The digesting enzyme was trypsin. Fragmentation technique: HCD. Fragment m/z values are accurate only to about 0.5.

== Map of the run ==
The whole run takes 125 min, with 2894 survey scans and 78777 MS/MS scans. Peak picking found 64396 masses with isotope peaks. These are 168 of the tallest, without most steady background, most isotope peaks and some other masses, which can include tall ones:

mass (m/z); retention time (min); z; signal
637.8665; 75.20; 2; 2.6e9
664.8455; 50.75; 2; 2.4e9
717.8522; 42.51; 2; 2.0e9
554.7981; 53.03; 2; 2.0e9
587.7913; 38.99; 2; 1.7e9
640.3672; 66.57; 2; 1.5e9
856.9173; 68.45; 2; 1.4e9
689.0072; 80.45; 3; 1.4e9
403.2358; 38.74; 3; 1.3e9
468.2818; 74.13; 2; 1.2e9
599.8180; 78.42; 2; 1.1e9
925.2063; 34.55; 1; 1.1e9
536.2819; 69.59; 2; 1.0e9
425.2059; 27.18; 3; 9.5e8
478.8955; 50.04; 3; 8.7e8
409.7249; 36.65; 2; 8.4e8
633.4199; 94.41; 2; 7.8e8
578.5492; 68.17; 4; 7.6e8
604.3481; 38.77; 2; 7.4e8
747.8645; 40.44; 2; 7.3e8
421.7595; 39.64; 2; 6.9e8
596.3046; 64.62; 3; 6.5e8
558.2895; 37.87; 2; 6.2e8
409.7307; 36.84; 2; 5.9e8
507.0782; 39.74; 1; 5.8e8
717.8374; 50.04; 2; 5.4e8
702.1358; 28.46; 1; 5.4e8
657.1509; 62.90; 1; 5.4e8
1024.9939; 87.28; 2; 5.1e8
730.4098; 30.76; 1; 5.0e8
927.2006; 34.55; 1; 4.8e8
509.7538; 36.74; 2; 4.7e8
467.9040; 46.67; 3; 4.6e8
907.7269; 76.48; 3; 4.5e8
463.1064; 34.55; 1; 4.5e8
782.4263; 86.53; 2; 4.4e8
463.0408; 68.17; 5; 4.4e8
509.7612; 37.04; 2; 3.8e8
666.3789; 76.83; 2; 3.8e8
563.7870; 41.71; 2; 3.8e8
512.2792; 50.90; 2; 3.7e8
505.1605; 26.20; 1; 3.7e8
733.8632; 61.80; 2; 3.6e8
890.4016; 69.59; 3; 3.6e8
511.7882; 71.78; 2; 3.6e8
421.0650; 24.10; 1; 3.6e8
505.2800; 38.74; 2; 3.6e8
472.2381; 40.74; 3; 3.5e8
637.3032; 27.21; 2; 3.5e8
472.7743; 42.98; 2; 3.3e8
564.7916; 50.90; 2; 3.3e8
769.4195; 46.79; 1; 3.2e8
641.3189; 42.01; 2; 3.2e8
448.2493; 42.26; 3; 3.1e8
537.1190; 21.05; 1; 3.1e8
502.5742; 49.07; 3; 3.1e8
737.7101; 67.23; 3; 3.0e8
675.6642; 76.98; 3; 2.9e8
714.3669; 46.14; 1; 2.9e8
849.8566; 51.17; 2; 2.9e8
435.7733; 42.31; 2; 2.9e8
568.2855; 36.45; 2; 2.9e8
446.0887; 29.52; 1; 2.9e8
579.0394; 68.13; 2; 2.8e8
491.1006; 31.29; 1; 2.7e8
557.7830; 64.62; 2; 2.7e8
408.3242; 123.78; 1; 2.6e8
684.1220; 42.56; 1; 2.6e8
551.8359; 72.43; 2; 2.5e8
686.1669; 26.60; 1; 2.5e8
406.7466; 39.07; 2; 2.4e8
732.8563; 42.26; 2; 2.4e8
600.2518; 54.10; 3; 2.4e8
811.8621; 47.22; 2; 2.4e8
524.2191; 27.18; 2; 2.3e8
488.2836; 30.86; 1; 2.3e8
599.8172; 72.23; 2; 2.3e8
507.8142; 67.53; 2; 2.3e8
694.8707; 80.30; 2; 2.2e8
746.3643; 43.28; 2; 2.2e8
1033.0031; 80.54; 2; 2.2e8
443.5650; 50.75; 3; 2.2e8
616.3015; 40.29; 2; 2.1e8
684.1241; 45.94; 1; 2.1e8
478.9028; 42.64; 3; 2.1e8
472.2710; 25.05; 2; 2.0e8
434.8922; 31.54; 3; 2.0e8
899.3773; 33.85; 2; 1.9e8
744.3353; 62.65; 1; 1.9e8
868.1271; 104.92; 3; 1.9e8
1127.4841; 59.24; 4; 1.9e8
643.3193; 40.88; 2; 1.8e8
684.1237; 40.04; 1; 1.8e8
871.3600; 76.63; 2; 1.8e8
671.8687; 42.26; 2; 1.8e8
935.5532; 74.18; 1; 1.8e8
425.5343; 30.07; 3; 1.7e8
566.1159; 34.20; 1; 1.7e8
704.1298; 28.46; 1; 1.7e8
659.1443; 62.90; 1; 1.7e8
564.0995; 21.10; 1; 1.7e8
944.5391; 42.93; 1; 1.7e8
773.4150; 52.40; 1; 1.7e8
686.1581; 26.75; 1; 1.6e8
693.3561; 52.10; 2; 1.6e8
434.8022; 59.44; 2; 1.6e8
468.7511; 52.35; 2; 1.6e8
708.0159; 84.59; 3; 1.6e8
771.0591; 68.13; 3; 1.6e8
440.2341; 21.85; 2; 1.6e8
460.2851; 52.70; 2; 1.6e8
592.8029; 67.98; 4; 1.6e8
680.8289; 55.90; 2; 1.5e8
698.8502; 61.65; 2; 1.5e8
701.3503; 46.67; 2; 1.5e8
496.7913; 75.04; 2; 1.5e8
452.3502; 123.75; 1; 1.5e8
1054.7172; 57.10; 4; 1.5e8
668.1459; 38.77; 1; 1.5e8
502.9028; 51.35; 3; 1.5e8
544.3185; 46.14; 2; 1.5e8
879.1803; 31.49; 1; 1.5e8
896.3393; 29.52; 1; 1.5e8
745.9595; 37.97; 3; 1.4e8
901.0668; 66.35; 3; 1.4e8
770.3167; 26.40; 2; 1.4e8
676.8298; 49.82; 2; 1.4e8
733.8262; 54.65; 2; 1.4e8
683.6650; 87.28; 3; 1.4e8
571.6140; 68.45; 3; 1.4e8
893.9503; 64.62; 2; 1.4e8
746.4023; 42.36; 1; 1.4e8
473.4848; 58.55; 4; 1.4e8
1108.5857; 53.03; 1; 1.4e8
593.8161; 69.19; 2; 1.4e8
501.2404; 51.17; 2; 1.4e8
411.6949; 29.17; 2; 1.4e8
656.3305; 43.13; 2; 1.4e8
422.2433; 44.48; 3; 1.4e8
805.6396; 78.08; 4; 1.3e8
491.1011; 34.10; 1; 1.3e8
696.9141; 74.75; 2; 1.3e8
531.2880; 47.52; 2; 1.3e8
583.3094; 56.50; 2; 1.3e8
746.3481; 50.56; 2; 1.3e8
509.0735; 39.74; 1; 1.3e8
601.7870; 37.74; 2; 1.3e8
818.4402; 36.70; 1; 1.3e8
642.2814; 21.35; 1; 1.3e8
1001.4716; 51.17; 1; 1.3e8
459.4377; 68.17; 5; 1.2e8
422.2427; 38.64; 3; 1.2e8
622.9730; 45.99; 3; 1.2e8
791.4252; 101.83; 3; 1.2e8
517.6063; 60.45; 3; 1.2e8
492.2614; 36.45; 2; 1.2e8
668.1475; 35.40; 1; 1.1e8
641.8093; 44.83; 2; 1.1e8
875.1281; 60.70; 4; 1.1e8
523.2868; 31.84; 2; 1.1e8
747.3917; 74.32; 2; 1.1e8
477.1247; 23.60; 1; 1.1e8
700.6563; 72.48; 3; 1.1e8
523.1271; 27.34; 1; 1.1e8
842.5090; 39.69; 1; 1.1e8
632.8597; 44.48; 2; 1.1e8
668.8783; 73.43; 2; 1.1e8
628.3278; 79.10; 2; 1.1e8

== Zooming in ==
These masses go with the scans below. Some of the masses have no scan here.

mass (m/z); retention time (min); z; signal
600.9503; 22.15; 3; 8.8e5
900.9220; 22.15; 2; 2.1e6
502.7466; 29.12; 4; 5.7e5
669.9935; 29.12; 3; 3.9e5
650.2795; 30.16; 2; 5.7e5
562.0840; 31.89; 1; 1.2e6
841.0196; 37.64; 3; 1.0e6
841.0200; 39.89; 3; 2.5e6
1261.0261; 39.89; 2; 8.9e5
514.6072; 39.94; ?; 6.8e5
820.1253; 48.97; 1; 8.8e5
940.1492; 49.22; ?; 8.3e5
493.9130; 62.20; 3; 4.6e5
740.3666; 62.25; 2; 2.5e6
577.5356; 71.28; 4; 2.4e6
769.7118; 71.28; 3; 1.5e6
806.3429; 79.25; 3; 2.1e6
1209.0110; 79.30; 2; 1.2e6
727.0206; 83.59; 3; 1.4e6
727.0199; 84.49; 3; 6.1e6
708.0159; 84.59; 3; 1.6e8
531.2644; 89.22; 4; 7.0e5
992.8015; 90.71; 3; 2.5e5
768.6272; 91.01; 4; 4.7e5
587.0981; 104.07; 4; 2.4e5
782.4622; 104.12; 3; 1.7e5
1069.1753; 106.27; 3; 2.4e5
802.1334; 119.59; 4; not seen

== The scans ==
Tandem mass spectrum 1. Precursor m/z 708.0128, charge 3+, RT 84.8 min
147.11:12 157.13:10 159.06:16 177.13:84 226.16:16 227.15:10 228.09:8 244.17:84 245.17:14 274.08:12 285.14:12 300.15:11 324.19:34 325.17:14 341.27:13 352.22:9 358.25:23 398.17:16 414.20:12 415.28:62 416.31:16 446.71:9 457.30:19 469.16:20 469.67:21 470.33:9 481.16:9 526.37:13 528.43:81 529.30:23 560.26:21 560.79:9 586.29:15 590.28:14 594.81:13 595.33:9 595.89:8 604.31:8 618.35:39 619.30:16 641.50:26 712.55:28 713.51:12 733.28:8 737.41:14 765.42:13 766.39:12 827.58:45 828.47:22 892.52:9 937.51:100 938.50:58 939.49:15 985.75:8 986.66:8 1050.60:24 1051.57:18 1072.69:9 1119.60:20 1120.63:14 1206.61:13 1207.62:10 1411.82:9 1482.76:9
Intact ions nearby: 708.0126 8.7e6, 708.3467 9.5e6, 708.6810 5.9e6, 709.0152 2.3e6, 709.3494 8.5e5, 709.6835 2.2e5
Fragment ions:
147.11 y1
244.17 y2
341.27 y3
469.16 y4
526.37 y5
159.06 b2
733.28 b7
1482.76 b13
226.16 y2-H2O
324.19 y3-NH3
737.41 y7-NH3
398.17 b4-H2O
Candidate: GTKEM[+15.9949]AVQYDVEDLGQPPK at M+1 [fairly confident, 90%]

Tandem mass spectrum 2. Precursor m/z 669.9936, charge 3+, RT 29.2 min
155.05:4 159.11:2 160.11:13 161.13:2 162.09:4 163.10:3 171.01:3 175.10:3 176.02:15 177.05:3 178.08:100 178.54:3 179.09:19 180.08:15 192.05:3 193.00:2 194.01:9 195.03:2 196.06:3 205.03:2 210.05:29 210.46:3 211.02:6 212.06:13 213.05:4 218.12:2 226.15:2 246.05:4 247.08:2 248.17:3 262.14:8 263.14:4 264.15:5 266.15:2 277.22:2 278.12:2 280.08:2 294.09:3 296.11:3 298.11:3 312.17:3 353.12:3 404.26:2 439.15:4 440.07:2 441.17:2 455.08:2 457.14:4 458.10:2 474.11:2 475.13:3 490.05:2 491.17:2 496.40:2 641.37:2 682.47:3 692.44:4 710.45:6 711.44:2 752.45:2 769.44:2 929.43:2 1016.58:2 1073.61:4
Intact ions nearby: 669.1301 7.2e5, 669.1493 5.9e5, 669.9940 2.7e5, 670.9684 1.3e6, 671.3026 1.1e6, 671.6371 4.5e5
Fragment ions:
175.10 y1
312.17 y2
641.37 y5
769.44 y6
929.43 y7
1016.58 y8
1073.61 y9
710.45 b6
692.44 b6-H2O
711.44 b6 isotope
Candidate: EEVRPVPQGSC[+57.0215]QSELHR [fairly confident, 90%]

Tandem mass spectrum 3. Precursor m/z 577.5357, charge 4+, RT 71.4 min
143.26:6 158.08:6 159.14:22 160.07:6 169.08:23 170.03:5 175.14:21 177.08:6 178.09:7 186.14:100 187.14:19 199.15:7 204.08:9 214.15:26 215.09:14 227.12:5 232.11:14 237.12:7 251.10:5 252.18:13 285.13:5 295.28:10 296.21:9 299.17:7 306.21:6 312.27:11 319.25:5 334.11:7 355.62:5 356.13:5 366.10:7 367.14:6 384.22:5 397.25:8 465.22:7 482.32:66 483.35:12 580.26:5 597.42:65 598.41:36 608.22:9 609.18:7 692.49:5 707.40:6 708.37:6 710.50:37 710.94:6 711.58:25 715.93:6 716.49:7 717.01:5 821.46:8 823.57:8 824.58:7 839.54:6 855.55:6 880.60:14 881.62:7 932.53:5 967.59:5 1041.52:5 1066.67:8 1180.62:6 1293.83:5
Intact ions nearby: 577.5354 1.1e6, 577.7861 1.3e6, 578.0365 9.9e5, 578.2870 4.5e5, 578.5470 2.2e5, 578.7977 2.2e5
Fragment ions:
175.14 y1
312.27 y2
482.32 y4
597.42 y5
710.50 y6
823.57 y7
880.60 y8
1293.83 y12
715.93 y13++
214.15 b2
285.13 b3
295.28 y2-NH3
692.49 y6-H2O
186.14 a2
159.14 Imm-W
483.35 y4 isotope
881.62 y8 isotope
Candidate: NVAC[+57.0215]WFVHNNGQGLIDGIHR [confident, 99%]

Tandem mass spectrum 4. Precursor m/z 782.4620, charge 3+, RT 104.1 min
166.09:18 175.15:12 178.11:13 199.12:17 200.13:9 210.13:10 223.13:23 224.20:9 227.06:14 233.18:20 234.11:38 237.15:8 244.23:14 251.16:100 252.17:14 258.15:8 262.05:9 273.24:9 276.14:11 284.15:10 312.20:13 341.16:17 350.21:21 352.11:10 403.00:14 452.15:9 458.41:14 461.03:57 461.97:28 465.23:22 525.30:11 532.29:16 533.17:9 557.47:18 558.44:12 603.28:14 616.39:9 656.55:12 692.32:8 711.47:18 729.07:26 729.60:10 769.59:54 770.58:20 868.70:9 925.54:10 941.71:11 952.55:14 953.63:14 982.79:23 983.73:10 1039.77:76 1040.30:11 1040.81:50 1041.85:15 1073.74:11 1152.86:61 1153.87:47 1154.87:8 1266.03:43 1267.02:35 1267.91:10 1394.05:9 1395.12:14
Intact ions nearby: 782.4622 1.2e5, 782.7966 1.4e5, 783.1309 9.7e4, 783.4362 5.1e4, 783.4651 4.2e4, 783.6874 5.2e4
Fragment ions:
175.15 y1
458.41 y4
557.47 y5
656.55 y6
769.59 y7
868.70 y8
982.79 y9
1039.77 y10
1152.86 y11
1266.03 y12
1394.05 y13
251.16 b2
350.21 b3
465.23 b4
952.55 b8
223.13 a2
233.18 b2-H2O or b4++
770.58 y7 isotope
983.73 y9 isotope
1153.87 y11 isotope
1267.02 y12 isotope
Candidate: LHVDPENFKLLGNVLVVVLAR [confident, 99%]

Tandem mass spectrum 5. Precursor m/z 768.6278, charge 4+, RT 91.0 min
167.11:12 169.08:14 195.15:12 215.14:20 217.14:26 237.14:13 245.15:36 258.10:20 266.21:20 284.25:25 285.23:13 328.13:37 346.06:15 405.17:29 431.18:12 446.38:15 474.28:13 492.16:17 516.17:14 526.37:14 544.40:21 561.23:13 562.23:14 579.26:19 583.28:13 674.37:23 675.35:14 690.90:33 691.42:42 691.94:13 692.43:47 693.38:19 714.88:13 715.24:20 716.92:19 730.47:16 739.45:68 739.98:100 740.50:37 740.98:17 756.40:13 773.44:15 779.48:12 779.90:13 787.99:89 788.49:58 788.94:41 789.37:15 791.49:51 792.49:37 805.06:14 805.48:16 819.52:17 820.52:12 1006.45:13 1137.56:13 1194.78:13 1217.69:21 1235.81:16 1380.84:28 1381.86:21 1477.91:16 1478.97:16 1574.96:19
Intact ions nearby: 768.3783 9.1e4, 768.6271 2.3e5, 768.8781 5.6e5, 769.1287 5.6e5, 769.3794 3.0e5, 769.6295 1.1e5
Fragment ions:
284.25 y2
431.18 y3
544.40 y4
691.42 y5
819.52 y6
1380.84 y11
690.90 y11++
1477.91 y12
739.45 y12++
1574.96 y13
787.99 y13++
258.10 b2
405.17 b3
492.16 b4
579.26 b5
692.43 b6
791.49 b7
1235.81 b11
266.21 y2-H2O
526.37 y4-H2O
1478.97 y25-H2O++
474.28 b4-H2O
561.23 b5-H2O
773.44 b7-H2O
1217.69 b11-H2O
674.37 b6-H2O or y5-NH3
693.38 b6 isotope
1381.86 y11 isotope
Candidate: PC[+57.0215]FSSLVVDETYVPPPFSDDKFIFHK [confident, 99%]

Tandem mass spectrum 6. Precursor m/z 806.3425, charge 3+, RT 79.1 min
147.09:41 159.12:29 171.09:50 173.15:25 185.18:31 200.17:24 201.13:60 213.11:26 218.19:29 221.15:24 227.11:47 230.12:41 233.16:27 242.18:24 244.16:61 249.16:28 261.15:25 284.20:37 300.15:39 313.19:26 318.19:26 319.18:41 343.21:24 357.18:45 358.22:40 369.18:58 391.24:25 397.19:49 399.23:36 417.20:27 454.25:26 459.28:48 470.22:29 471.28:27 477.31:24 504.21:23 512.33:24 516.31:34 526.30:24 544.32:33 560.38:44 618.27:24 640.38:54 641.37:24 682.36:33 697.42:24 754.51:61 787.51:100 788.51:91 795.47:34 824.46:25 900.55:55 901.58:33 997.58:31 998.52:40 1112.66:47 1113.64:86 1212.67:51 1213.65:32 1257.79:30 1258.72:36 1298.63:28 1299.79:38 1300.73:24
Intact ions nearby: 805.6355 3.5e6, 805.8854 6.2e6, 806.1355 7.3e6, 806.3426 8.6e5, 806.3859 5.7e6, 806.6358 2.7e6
Fragment ions:
147.09 y1
682.36 y5
795.47 y6
512.33 y8++
1298.63 y10
560.38 b10++
640.38 b11++
261.15 y2-NH3
Candidate: IC[+57.0215]VC[+57.0215]DTGTVLC[+57.0215]DDIIC[+57.0215]EDMK [fairly confident, 90%]

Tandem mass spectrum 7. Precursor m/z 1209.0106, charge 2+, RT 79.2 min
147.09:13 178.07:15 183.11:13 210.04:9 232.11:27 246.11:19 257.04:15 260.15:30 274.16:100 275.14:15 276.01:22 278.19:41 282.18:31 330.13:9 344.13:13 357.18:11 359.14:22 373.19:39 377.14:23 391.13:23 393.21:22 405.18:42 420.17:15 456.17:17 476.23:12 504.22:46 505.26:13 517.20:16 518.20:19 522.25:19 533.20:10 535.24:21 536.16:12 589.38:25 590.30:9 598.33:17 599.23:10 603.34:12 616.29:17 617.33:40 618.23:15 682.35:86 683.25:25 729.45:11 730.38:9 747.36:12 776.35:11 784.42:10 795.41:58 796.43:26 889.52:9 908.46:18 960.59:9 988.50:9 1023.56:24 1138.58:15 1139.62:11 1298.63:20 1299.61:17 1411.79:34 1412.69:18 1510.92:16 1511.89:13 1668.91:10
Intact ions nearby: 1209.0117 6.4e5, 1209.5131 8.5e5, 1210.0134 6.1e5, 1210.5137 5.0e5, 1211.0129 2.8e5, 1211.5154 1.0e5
Same neutral mass as scan 6, in a different charge state and at about the same time. Recurring here: that scan's y1, y5, y6 and y10.
Fragment ions:
147.09 y1
278.19 y2
393.21 y3
522.25 y4
682.35 y5
795.41 y6
908.46 y7
1023.56 y8
1138.58 y9
1298.63 y10
1411.79 y11
1668.91 y14
274.16 b2
373.19 b3
533.20 b4
260.15 y2-H2O
504.22 y4-H2O
889.52 b8-H2O
988.50 b9-H2O
246.11 a2
683.25 y5 isotope
796.43 y6 isotope
1139.62 y9 isotope
1299.61 y10 isotope
1412.69 y11 isotope
Candidate: IC[+57.0215]VC[+57.0215]DTGTVLC[+57.0215]DDIIC[+57.0215]EDMK [confident, 99%]

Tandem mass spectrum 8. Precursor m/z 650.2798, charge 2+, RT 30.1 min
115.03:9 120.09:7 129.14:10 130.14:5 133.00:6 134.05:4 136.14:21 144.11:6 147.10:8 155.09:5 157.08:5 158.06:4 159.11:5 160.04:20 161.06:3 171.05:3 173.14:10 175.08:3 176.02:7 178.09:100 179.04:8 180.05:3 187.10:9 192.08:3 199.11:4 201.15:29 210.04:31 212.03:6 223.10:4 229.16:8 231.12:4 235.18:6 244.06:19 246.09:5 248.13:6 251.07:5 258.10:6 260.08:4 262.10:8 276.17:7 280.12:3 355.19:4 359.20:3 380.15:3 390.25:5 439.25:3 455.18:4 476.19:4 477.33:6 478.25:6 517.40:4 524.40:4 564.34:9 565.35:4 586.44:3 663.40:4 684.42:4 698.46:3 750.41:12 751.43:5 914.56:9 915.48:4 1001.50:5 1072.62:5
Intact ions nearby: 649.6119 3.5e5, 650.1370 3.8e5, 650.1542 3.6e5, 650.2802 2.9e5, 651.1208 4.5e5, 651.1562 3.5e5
Fragment ions:
147.10 y1
248.13 y2
524.40 y4
684.42 y5
914.56 y7
201.15 b2
129.14 y1-H2O
231.12 y2-NH3
359.20 y3-H2O
173.14 a2
120.09 Imm-F
915.48 y7 isotope
Candidate: AENATEC[+57.0215]FETK [fairly confident, 90%]

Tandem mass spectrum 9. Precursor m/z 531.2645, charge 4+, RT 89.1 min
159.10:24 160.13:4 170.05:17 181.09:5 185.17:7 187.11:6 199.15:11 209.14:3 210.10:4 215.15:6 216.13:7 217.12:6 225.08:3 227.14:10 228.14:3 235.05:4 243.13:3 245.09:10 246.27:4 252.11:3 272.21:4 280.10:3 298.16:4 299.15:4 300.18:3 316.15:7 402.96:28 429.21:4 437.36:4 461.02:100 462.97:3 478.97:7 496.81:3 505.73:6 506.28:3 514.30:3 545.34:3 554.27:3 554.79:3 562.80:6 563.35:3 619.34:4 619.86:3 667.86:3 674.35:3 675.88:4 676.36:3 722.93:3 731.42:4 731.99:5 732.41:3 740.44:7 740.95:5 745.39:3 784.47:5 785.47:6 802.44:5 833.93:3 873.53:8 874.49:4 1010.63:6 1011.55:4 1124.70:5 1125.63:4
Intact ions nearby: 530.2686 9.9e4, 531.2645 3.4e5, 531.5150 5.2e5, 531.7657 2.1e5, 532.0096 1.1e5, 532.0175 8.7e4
Fragment ions:
545.34 y4
674.35 y5
802.44 y6
873.53 y7
1010.63 y8
1124.70 y9
740.44 y12++
245.09 b2
784.47 y6-H2O
785.47 y6-NH3
227.14 b2-H2O
316.15 a3
159.10 Imm-W
874.49 y7 isotope
1011.55 y8 isotope
1125.63 y9 isotope
Candidate: EDVIWELLNHAQEH[+57.0215]FGK [leaning, 65%]; other [doubtful, 35%]

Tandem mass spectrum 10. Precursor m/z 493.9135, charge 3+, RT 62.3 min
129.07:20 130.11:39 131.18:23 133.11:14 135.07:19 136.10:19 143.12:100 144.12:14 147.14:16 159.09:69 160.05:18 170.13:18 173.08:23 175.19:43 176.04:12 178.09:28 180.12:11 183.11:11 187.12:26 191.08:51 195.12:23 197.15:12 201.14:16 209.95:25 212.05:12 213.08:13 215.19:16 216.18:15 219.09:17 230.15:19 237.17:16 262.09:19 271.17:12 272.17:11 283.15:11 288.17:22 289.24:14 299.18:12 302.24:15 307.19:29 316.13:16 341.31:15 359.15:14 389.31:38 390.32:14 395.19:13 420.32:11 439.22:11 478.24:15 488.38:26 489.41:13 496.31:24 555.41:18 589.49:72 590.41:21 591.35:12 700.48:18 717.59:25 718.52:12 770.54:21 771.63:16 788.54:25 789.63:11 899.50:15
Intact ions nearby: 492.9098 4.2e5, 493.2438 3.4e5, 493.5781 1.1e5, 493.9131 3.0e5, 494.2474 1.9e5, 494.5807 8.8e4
Fragment ions:
175.19 y1
389.31 y3
488.38 y4
589.49 y5
788.54 y7
219.09 b2
201.14 b2-H2O
191.08 a2
288.17 y2 or b3-H2O
159.09 Imm-W
390.32 y3 isotope
590.41 y5 isotope
789.63 y7 isotope
Candidate: SMSAWEAQTVTLR [confident, 99%]

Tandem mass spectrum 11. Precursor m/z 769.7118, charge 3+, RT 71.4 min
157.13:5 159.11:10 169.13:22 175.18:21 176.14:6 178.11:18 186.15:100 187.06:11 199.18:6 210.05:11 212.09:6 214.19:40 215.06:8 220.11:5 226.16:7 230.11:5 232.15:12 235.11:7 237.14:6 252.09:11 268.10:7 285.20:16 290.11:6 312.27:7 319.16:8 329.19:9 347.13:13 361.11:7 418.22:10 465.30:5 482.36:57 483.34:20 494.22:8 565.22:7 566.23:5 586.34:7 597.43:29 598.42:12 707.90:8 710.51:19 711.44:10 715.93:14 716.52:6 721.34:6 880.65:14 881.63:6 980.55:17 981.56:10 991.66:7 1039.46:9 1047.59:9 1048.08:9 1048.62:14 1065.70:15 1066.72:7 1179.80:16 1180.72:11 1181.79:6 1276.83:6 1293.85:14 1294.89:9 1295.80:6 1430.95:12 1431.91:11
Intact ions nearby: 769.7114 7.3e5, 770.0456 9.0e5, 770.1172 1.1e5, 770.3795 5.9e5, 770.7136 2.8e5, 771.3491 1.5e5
Same neutral mass as scan 3, in a different charge state and at about the same time. Recurring here: that scan's y1, y2, y4, y5, y6, y8, y12 and y13++.
Fragment ions:
175.18 y1
312.27 y2
482.36 y4
597.43 y5
710.51 y6
880.65 y8
1065.70 y10
1179.80 y11
1293.85 y12
1430.95 y13
715.93 y13++
1047.59 y18++
214.19 b2
285.20 b3
465.30 y4-NH3
991.66 y9-NH3
1048.62 y10-NH3
1276.83 y12-NH3
186.15 a2
159.11 Imm-W
483.34 y4 isotope
598.42 y5 isotope
711.44 y6 isotope
881.63 y8 isotope
1066.72 y10 isotope
1180.72 y11 isotope
1294.89 y12 isotope
1431.91 y13 isotope
Candidate: NVAC[+57.0215]WFVHNNGQGLIDGIHR [confident, 99%]

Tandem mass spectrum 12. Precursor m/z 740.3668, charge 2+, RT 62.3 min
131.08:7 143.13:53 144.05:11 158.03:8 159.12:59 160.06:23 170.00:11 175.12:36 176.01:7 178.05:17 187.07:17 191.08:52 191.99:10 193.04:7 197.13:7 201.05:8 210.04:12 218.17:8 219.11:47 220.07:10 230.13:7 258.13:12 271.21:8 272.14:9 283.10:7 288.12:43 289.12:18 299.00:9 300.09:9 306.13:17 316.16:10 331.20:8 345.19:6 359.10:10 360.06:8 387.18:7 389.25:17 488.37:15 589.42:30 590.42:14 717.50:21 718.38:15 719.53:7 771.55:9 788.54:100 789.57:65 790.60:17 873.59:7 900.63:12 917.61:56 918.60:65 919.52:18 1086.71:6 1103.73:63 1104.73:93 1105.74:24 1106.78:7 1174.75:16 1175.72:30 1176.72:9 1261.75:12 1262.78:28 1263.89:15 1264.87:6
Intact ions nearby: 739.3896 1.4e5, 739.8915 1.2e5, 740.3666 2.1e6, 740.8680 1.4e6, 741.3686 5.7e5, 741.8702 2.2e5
The same neutral mass as scan 10, in a different charge state and at about the same time. Shared peaks include scan 10's b2, y1, y3, y4, y5 and y7.
Fragment ions:
175.12 y1
389.25 y3
488.37 y4
589.42 y5
717.50 y6
788.54 y7
917.61 y8
1103.73 y9
1174.75 y10
1261.75 y11
219.11 b2
306.13 b3
158.03 y1-NH3
271.21 y2-NH3
771.55 y7-NH3
1086.71 y9-NH3
201.05 b2-H2O
359.10 b4-H2O
191.08 a2
288.12 b3-H2O or y2
159.12 Imm-W
590.42 y5 isotope
789.57 y7 isotope
Candidate: SMSAWEAQTVTLR [confident, 99%]

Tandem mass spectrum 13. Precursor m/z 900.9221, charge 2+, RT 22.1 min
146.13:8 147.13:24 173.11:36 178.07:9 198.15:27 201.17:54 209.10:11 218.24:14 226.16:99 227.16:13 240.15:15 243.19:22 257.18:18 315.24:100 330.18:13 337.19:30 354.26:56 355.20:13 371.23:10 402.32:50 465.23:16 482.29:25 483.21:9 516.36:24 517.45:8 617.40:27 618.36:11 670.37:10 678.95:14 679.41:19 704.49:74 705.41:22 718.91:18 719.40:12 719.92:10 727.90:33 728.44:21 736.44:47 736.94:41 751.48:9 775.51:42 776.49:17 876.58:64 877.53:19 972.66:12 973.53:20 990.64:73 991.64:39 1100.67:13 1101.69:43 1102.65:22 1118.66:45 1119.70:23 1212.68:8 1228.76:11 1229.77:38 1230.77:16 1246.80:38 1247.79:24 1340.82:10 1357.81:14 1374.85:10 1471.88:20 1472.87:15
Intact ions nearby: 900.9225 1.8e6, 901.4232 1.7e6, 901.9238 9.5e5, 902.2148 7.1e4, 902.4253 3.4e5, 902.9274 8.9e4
Fragment ions:
147.13 y1
218.24 y2
315.24 y3
402.32 y4
516.36 y5
617.40 y6
704.49 y7
775.51 y8
876.58 y9
990.64 y10
1118.66 y11
1246.80 y12
1374.85 y13
1471.88 y14
736.44 y14++
201.17 b2
330.18 b3
972.66 y10-H2O
973.53 y10-NH3
1100.67 y11-H2O
1228.76 y12-H2O
1357.81 y13-NH3
678.95 y13-H2O++
173.11 a2
517.45 y5 isotope
618.36 y6 isotope
705.41 y7 isotope
776.49 y8 isotope
877.53 y9 isotope
991.64 y10 isotope
1119.70 y11 isotope
1247.79 y12 isotope
1472.87 y14 isotope
Candidate: AEEPQQQNTASTNSPAK [confident, 99%]

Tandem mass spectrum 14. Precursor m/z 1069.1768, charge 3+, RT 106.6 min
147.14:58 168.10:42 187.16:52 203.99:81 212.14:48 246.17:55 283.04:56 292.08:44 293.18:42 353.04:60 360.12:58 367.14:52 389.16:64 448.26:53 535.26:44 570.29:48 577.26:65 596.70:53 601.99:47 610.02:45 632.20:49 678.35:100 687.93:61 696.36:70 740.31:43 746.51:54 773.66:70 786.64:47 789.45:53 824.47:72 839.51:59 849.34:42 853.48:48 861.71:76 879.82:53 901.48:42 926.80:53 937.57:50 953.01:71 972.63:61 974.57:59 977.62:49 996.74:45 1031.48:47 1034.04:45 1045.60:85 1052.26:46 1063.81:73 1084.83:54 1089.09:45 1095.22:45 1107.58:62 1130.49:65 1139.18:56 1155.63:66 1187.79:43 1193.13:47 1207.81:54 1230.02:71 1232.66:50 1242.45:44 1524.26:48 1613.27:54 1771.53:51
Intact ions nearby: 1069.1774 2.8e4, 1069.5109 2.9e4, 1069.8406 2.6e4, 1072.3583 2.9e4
Fragment ions:
147.14 y1
246.17 y2
448.26 y4
577.26 y5
Candidate: EVGVDINFPKVEASIQSGAGEGEWEESDVK [doubtful, 25%]; other [leaning, 75%]

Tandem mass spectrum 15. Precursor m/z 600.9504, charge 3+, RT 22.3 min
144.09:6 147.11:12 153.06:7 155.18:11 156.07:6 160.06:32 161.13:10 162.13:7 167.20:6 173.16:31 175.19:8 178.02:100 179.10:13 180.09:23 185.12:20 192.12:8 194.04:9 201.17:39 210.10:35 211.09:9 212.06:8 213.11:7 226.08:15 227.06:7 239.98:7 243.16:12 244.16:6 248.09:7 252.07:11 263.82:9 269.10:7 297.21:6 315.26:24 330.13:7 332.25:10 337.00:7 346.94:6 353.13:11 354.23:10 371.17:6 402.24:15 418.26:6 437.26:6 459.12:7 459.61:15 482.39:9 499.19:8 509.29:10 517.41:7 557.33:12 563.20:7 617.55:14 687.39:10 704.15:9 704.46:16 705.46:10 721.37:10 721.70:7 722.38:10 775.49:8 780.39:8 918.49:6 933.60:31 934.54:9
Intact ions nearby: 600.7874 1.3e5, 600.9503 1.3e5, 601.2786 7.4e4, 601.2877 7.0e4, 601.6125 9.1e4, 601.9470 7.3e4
Same neutral mass as scan 13, in a different charge state and at about the same time. The peaks in common include that scan's b2, b3, y1, y3, y4, y7 and y8.
Fragment ions:
147.11 y1
315.26 y3
402.24 y4
704.46 y7
775.49 y8
201.17 b2
330.13 b3
297.21 y3-H2O
687.39 y7-NH3
173.16 a2
Candidate: AEEPQQQNTASTNSPAK [confident, 98%]

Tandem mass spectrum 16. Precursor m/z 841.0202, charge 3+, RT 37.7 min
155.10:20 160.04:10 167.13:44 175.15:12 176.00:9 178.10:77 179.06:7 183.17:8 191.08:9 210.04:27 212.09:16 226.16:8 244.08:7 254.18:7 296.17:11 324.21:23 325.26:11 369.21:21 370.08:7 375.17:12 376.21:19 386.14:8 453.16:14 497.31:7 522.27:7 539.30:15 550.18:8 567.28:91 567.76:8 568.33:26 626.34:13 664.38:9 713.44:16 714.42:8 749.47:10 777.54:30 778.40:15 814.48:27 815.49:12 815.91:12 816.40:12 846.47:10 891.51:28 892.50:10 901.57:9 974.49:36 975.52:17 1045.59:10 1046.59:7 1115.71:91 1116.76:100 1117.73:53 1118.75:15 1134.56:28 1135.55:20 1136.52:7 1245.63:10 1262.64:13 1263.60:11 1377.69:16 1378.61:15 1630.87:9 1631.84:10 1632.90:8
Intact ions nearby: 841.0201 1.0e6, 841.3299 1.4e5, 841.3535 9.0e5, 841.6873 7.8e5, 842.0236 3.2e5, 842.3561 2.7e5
Fragment ions:
175.15 y1
376.21 y3
626.34 y5
713.44 y6
814.48 y7
974.49 y8
1134.56 y9
567.76 y9++
1262.64 y10
1377.69 y11
1630.87 y14
815.91 y14++
324.21 b2
453.16 b3
567.28 b4
664.38 b5
777.54 b6
891.51 b7
1045.59 b9
1116.76 b19++
522.27 y4-NH3
550.18 b4-NH3
167.13 a1
296.17 a2
749.47 a6
539.30 y4 or a4
714.42 y6 isotope
778.40 b6 isotope
815.49 y7 isotope
892.50 b7 isotope
975.52 y8 isotope
1046.59 b9 isotope
1135.55 y9 isotope
1263.60 y10 isotope
1378.61 y11 isotope
1631.84 y14 isotope
Candidate: H[+57.0215]EENPINPGVDQC[+57.0215]C[+57.0215]TSSYSNR [tentative, 40%]; [+57.0215]-HEENPINPGVDQC[+57.0215]C[+57.0215]TSSYSNR [doubtful, 25%]; HE[+57.0215]ENPINPGVDQC[+57.0215]C[+57.0215]TSSYSNR [doubtful, 10%]; other [doubtful, 25%]
Same sequence; the site is what is uncertain.

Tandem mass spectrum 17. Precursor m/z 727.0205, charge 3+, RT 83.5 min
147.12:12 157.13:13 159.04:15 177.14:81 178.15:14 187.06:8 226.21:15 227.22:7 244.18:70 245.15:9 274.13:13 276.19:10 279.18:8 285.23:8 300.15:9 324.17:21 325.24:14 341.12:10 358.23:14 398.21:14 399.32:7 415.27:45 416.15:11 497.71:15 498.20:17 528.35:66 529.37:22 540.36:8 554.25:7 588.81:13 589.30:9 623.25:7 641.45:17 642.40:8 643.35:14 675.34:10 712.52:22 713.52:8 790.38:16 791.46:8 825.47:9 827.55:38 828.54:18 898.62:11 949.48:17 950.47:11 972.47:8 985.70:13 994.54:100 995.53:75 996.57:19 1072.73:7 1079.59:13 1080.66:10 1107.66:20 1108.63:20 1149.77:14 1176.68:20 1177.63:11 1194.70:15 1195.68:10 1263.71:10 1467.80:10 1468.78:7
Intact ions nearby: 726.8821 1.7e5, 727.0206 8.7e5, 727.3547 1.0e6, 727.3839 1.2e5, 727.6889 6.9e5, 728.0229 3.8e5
Fragment ions: none made
Candidate: not identified

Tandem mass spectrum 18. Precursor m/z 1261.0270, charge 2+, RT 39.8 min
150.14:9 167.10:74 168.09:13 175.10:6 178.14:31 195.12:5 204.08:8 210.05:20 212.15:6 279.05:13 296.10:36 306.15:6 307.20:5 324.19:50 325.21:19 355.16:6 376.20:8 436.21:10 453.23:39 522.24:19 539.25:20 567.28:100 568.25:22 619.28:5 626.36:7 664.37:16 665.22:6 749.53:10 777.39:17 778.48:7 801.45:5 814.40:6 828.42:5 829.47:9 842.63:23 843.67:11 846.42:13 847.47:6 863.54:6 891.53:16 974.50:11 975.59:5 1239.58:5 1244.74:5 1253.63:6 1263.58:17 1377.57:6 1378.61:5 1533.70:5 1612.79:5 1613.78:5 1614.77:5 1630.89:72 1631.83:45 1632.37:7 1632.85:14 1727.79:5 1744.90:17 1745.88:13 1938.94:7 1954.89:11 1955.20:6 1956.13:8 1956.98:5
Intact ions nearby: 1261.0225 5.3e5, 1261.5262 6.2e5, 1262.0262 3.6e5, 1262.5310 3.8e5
Fragment ions:
175.10 y1
376.20 y3
626.36 y5
814.40 y7
974.50 y8
1377.57 y11
1533.70 y13
1630.89 y14
1744.90 y15
1954.89 y17
195.12 b1
324.19 b2
453.23 b3
567.28 b4
664.37 b5
777.39 b6
891.53 b7
522.24 y4-NH3
1612.79 y14-H2O
1613.78 y14-NH3
1727.79 y15-NH3
306.15 b2-H2O
436.21 b3-NH3
167.10 a1
296.10 a2
749.53 a6
863.54 a7
539.25 y4 or a4
568.25 b4 isotope
665.22 b5 isotope
778.48 b6 isotope
975.59 y8 isotope
1378.61 y11 isotope
1614.77 y14-NH3 isotope
1631.83 y14 isotope
1745.88 y15 isotope
Candidate: [+57.0215]-HEENPINPGVDQC[+57.0215]C[+57.0215]TSSYSNR [fairly confident, 85%]; other [doubtful, 15%]

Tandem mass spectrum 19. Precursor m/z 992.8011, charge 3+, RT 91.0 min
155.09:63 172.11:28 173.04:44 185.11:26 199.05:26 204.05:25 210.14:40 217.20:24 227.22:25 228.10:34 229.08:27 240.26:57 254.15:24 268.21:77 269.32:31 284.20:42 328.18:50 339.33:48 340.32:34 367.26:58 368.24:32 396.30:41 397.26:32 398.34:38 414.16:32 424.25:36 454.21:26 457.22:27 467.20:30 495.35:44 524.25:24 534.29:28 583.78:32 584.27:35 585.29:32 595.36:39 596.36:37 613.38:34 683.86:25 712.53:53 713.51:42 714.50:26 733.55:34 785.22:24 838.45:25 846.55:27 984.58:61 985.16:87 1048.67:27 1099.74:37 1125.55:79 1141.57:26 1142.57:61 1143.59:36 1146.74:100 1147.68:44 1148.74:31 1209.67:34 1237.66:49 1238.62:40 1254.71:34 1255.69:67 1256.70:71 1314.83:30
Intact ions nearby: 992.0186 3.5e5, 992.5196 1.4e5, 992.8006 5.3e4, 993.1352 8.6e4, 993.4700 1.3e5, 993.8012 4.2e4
Fragment ions: none made
Candidate: no peptide assigned

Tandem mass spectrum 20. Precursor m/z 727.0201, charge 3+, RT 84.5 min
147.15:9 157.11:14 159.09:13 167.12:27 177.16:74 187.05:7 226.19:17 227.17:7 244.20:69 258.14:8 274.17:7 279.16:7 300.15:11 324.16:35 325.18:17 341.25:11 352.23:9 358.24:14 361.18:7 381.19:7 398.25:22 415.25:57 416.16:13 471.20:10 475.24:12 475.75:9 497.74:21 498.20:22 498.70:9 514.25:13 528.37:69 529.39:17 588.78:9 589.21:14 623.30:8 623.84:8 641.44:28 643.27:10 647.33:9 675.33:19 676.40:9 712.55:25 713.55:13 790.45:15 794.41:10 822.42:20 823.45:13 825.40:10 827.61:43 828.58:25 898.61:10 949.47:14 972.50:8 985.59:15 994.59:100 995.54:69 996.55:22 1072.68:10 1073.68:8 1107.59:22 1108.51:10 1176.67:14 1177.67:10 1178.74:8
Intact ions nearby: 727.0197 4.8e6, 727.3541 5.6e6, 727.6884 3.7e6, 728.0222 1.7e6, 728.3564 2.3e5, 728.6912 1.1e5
Fragment ions:
147.15 y1
361.18 y3
675.33 y5
822.42 y6
712.55 b6
827.61 b7
623.30 b11++
159.09 Imm-W
676.40 y5 isotope
713.55 b6 isotope
823.45 y6 isotope
828.58 b7 isotope
Candidate: INQGWLDSSRSLM[+15.9949]E[+57.0215]QDVK [doubtful, 30%]; INQGWLDSSRSLM[+15.9949]EQD[+57.0215]VK [doubtful, 5%]; other [leaning, 65%]
Same sequence; the site is what is uncertain.

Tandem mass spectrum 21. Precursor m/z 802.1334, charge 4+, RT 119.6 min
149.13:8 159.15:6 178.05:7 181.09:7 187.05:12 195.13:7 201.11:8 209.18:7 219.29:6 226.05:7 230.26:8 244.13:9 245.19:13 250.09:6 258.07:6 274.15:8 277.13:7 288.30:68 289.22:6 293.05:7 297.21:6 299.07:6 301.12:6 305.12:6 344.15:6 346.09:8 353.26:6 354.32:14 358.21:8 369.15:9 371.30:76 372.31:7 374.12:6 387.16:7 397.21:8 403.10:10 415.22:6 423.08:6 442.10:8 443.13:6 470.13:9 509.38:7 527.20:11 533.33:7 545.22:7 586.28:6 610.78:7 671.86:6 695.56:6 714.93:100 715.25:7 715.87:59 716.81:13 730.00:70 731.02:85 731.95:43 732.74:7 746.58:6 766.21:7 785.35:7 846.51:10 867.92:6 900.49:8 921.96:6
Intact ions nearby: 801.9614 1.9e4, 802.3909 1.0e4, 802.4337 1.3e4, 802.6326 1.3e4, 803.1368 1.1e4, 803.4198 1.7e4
Fragment ions: none made
Candidate: not identified

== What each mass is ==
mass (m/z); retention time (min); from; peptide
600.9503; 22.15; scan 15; AEEPQQQNTASTNSPAK
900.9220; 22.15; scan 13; AEEPQQQNTASTNSPAK
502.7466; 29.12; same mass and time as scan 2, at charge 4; EEVRPVPQGSC[+57.0215]QSELHR
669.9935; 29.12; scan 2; EEVRPVPQGSC[+57.0215]QSELHR
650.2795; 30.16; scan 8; AENATEC[+57.0215]FETK
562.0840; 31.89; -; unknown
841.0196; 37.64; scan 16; H[+57.0215]EENPINPGVDQC[+57.0215]C[+57.0215]TSSYSNR (only a guess)
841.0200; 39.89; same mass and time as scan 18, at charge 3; [+57.0215]-HEENPINPGVDQC[+57.0215]C[+57.0215]TSSYSNR
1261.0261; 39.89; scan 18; [+57.0215]-HEENPINPGVDQC[+57.0215]C[+57.0215]TSSYSNR
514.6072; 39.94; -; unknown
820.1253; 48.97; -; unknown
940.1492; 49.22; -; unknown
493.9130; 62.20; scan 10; SMSAWEAQTVTLR
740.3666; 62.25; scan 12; SMSAWEAQTVTLR
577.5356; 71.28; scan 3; NVAC[+57.0215]WFVHNNGQGLIDGIHR
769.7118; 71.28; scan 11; NVAC[+57.0215]WFVHNNGQGLIDGIHR
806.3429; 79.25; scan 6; IC[+57.0215]VC[+57.0215]DTGTVLC[+57.0215]DDIIC[+57.0215]EDMK
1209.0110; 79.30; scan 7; IC[+57.0215]VC[+57.0215]DTGTVLC[+57.0215]DDIIC[+57.0215]EDMK
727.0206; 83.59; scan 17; unknown
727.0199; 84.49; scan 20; INQGWLDSSRSLM[+15.9949]E[+57.0215]QDVK (only a guess)
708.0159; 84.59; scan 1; GTKEM[+15.9949]AVQYDVEDLGQPPK at M+1
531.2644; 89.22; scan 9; EDVIWELLNHAQEH[+57.0215]FGK (uncertain)
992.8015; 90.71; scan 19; unknown
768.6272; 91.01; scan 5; PC[+57.0215]FSSLVVDETYVPPPFSDDKFIFHK
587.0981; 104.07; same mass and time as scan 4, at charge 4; LHVDPENFKLLGNVLVVVLAR
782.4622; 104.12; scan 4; LHVDPENFKLLGNVLVVVLAR
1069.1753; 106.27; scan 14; EVGVDINFPKVEASIQSGAGEGEWEESDVK (only a guess)
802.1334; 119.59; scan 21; unknown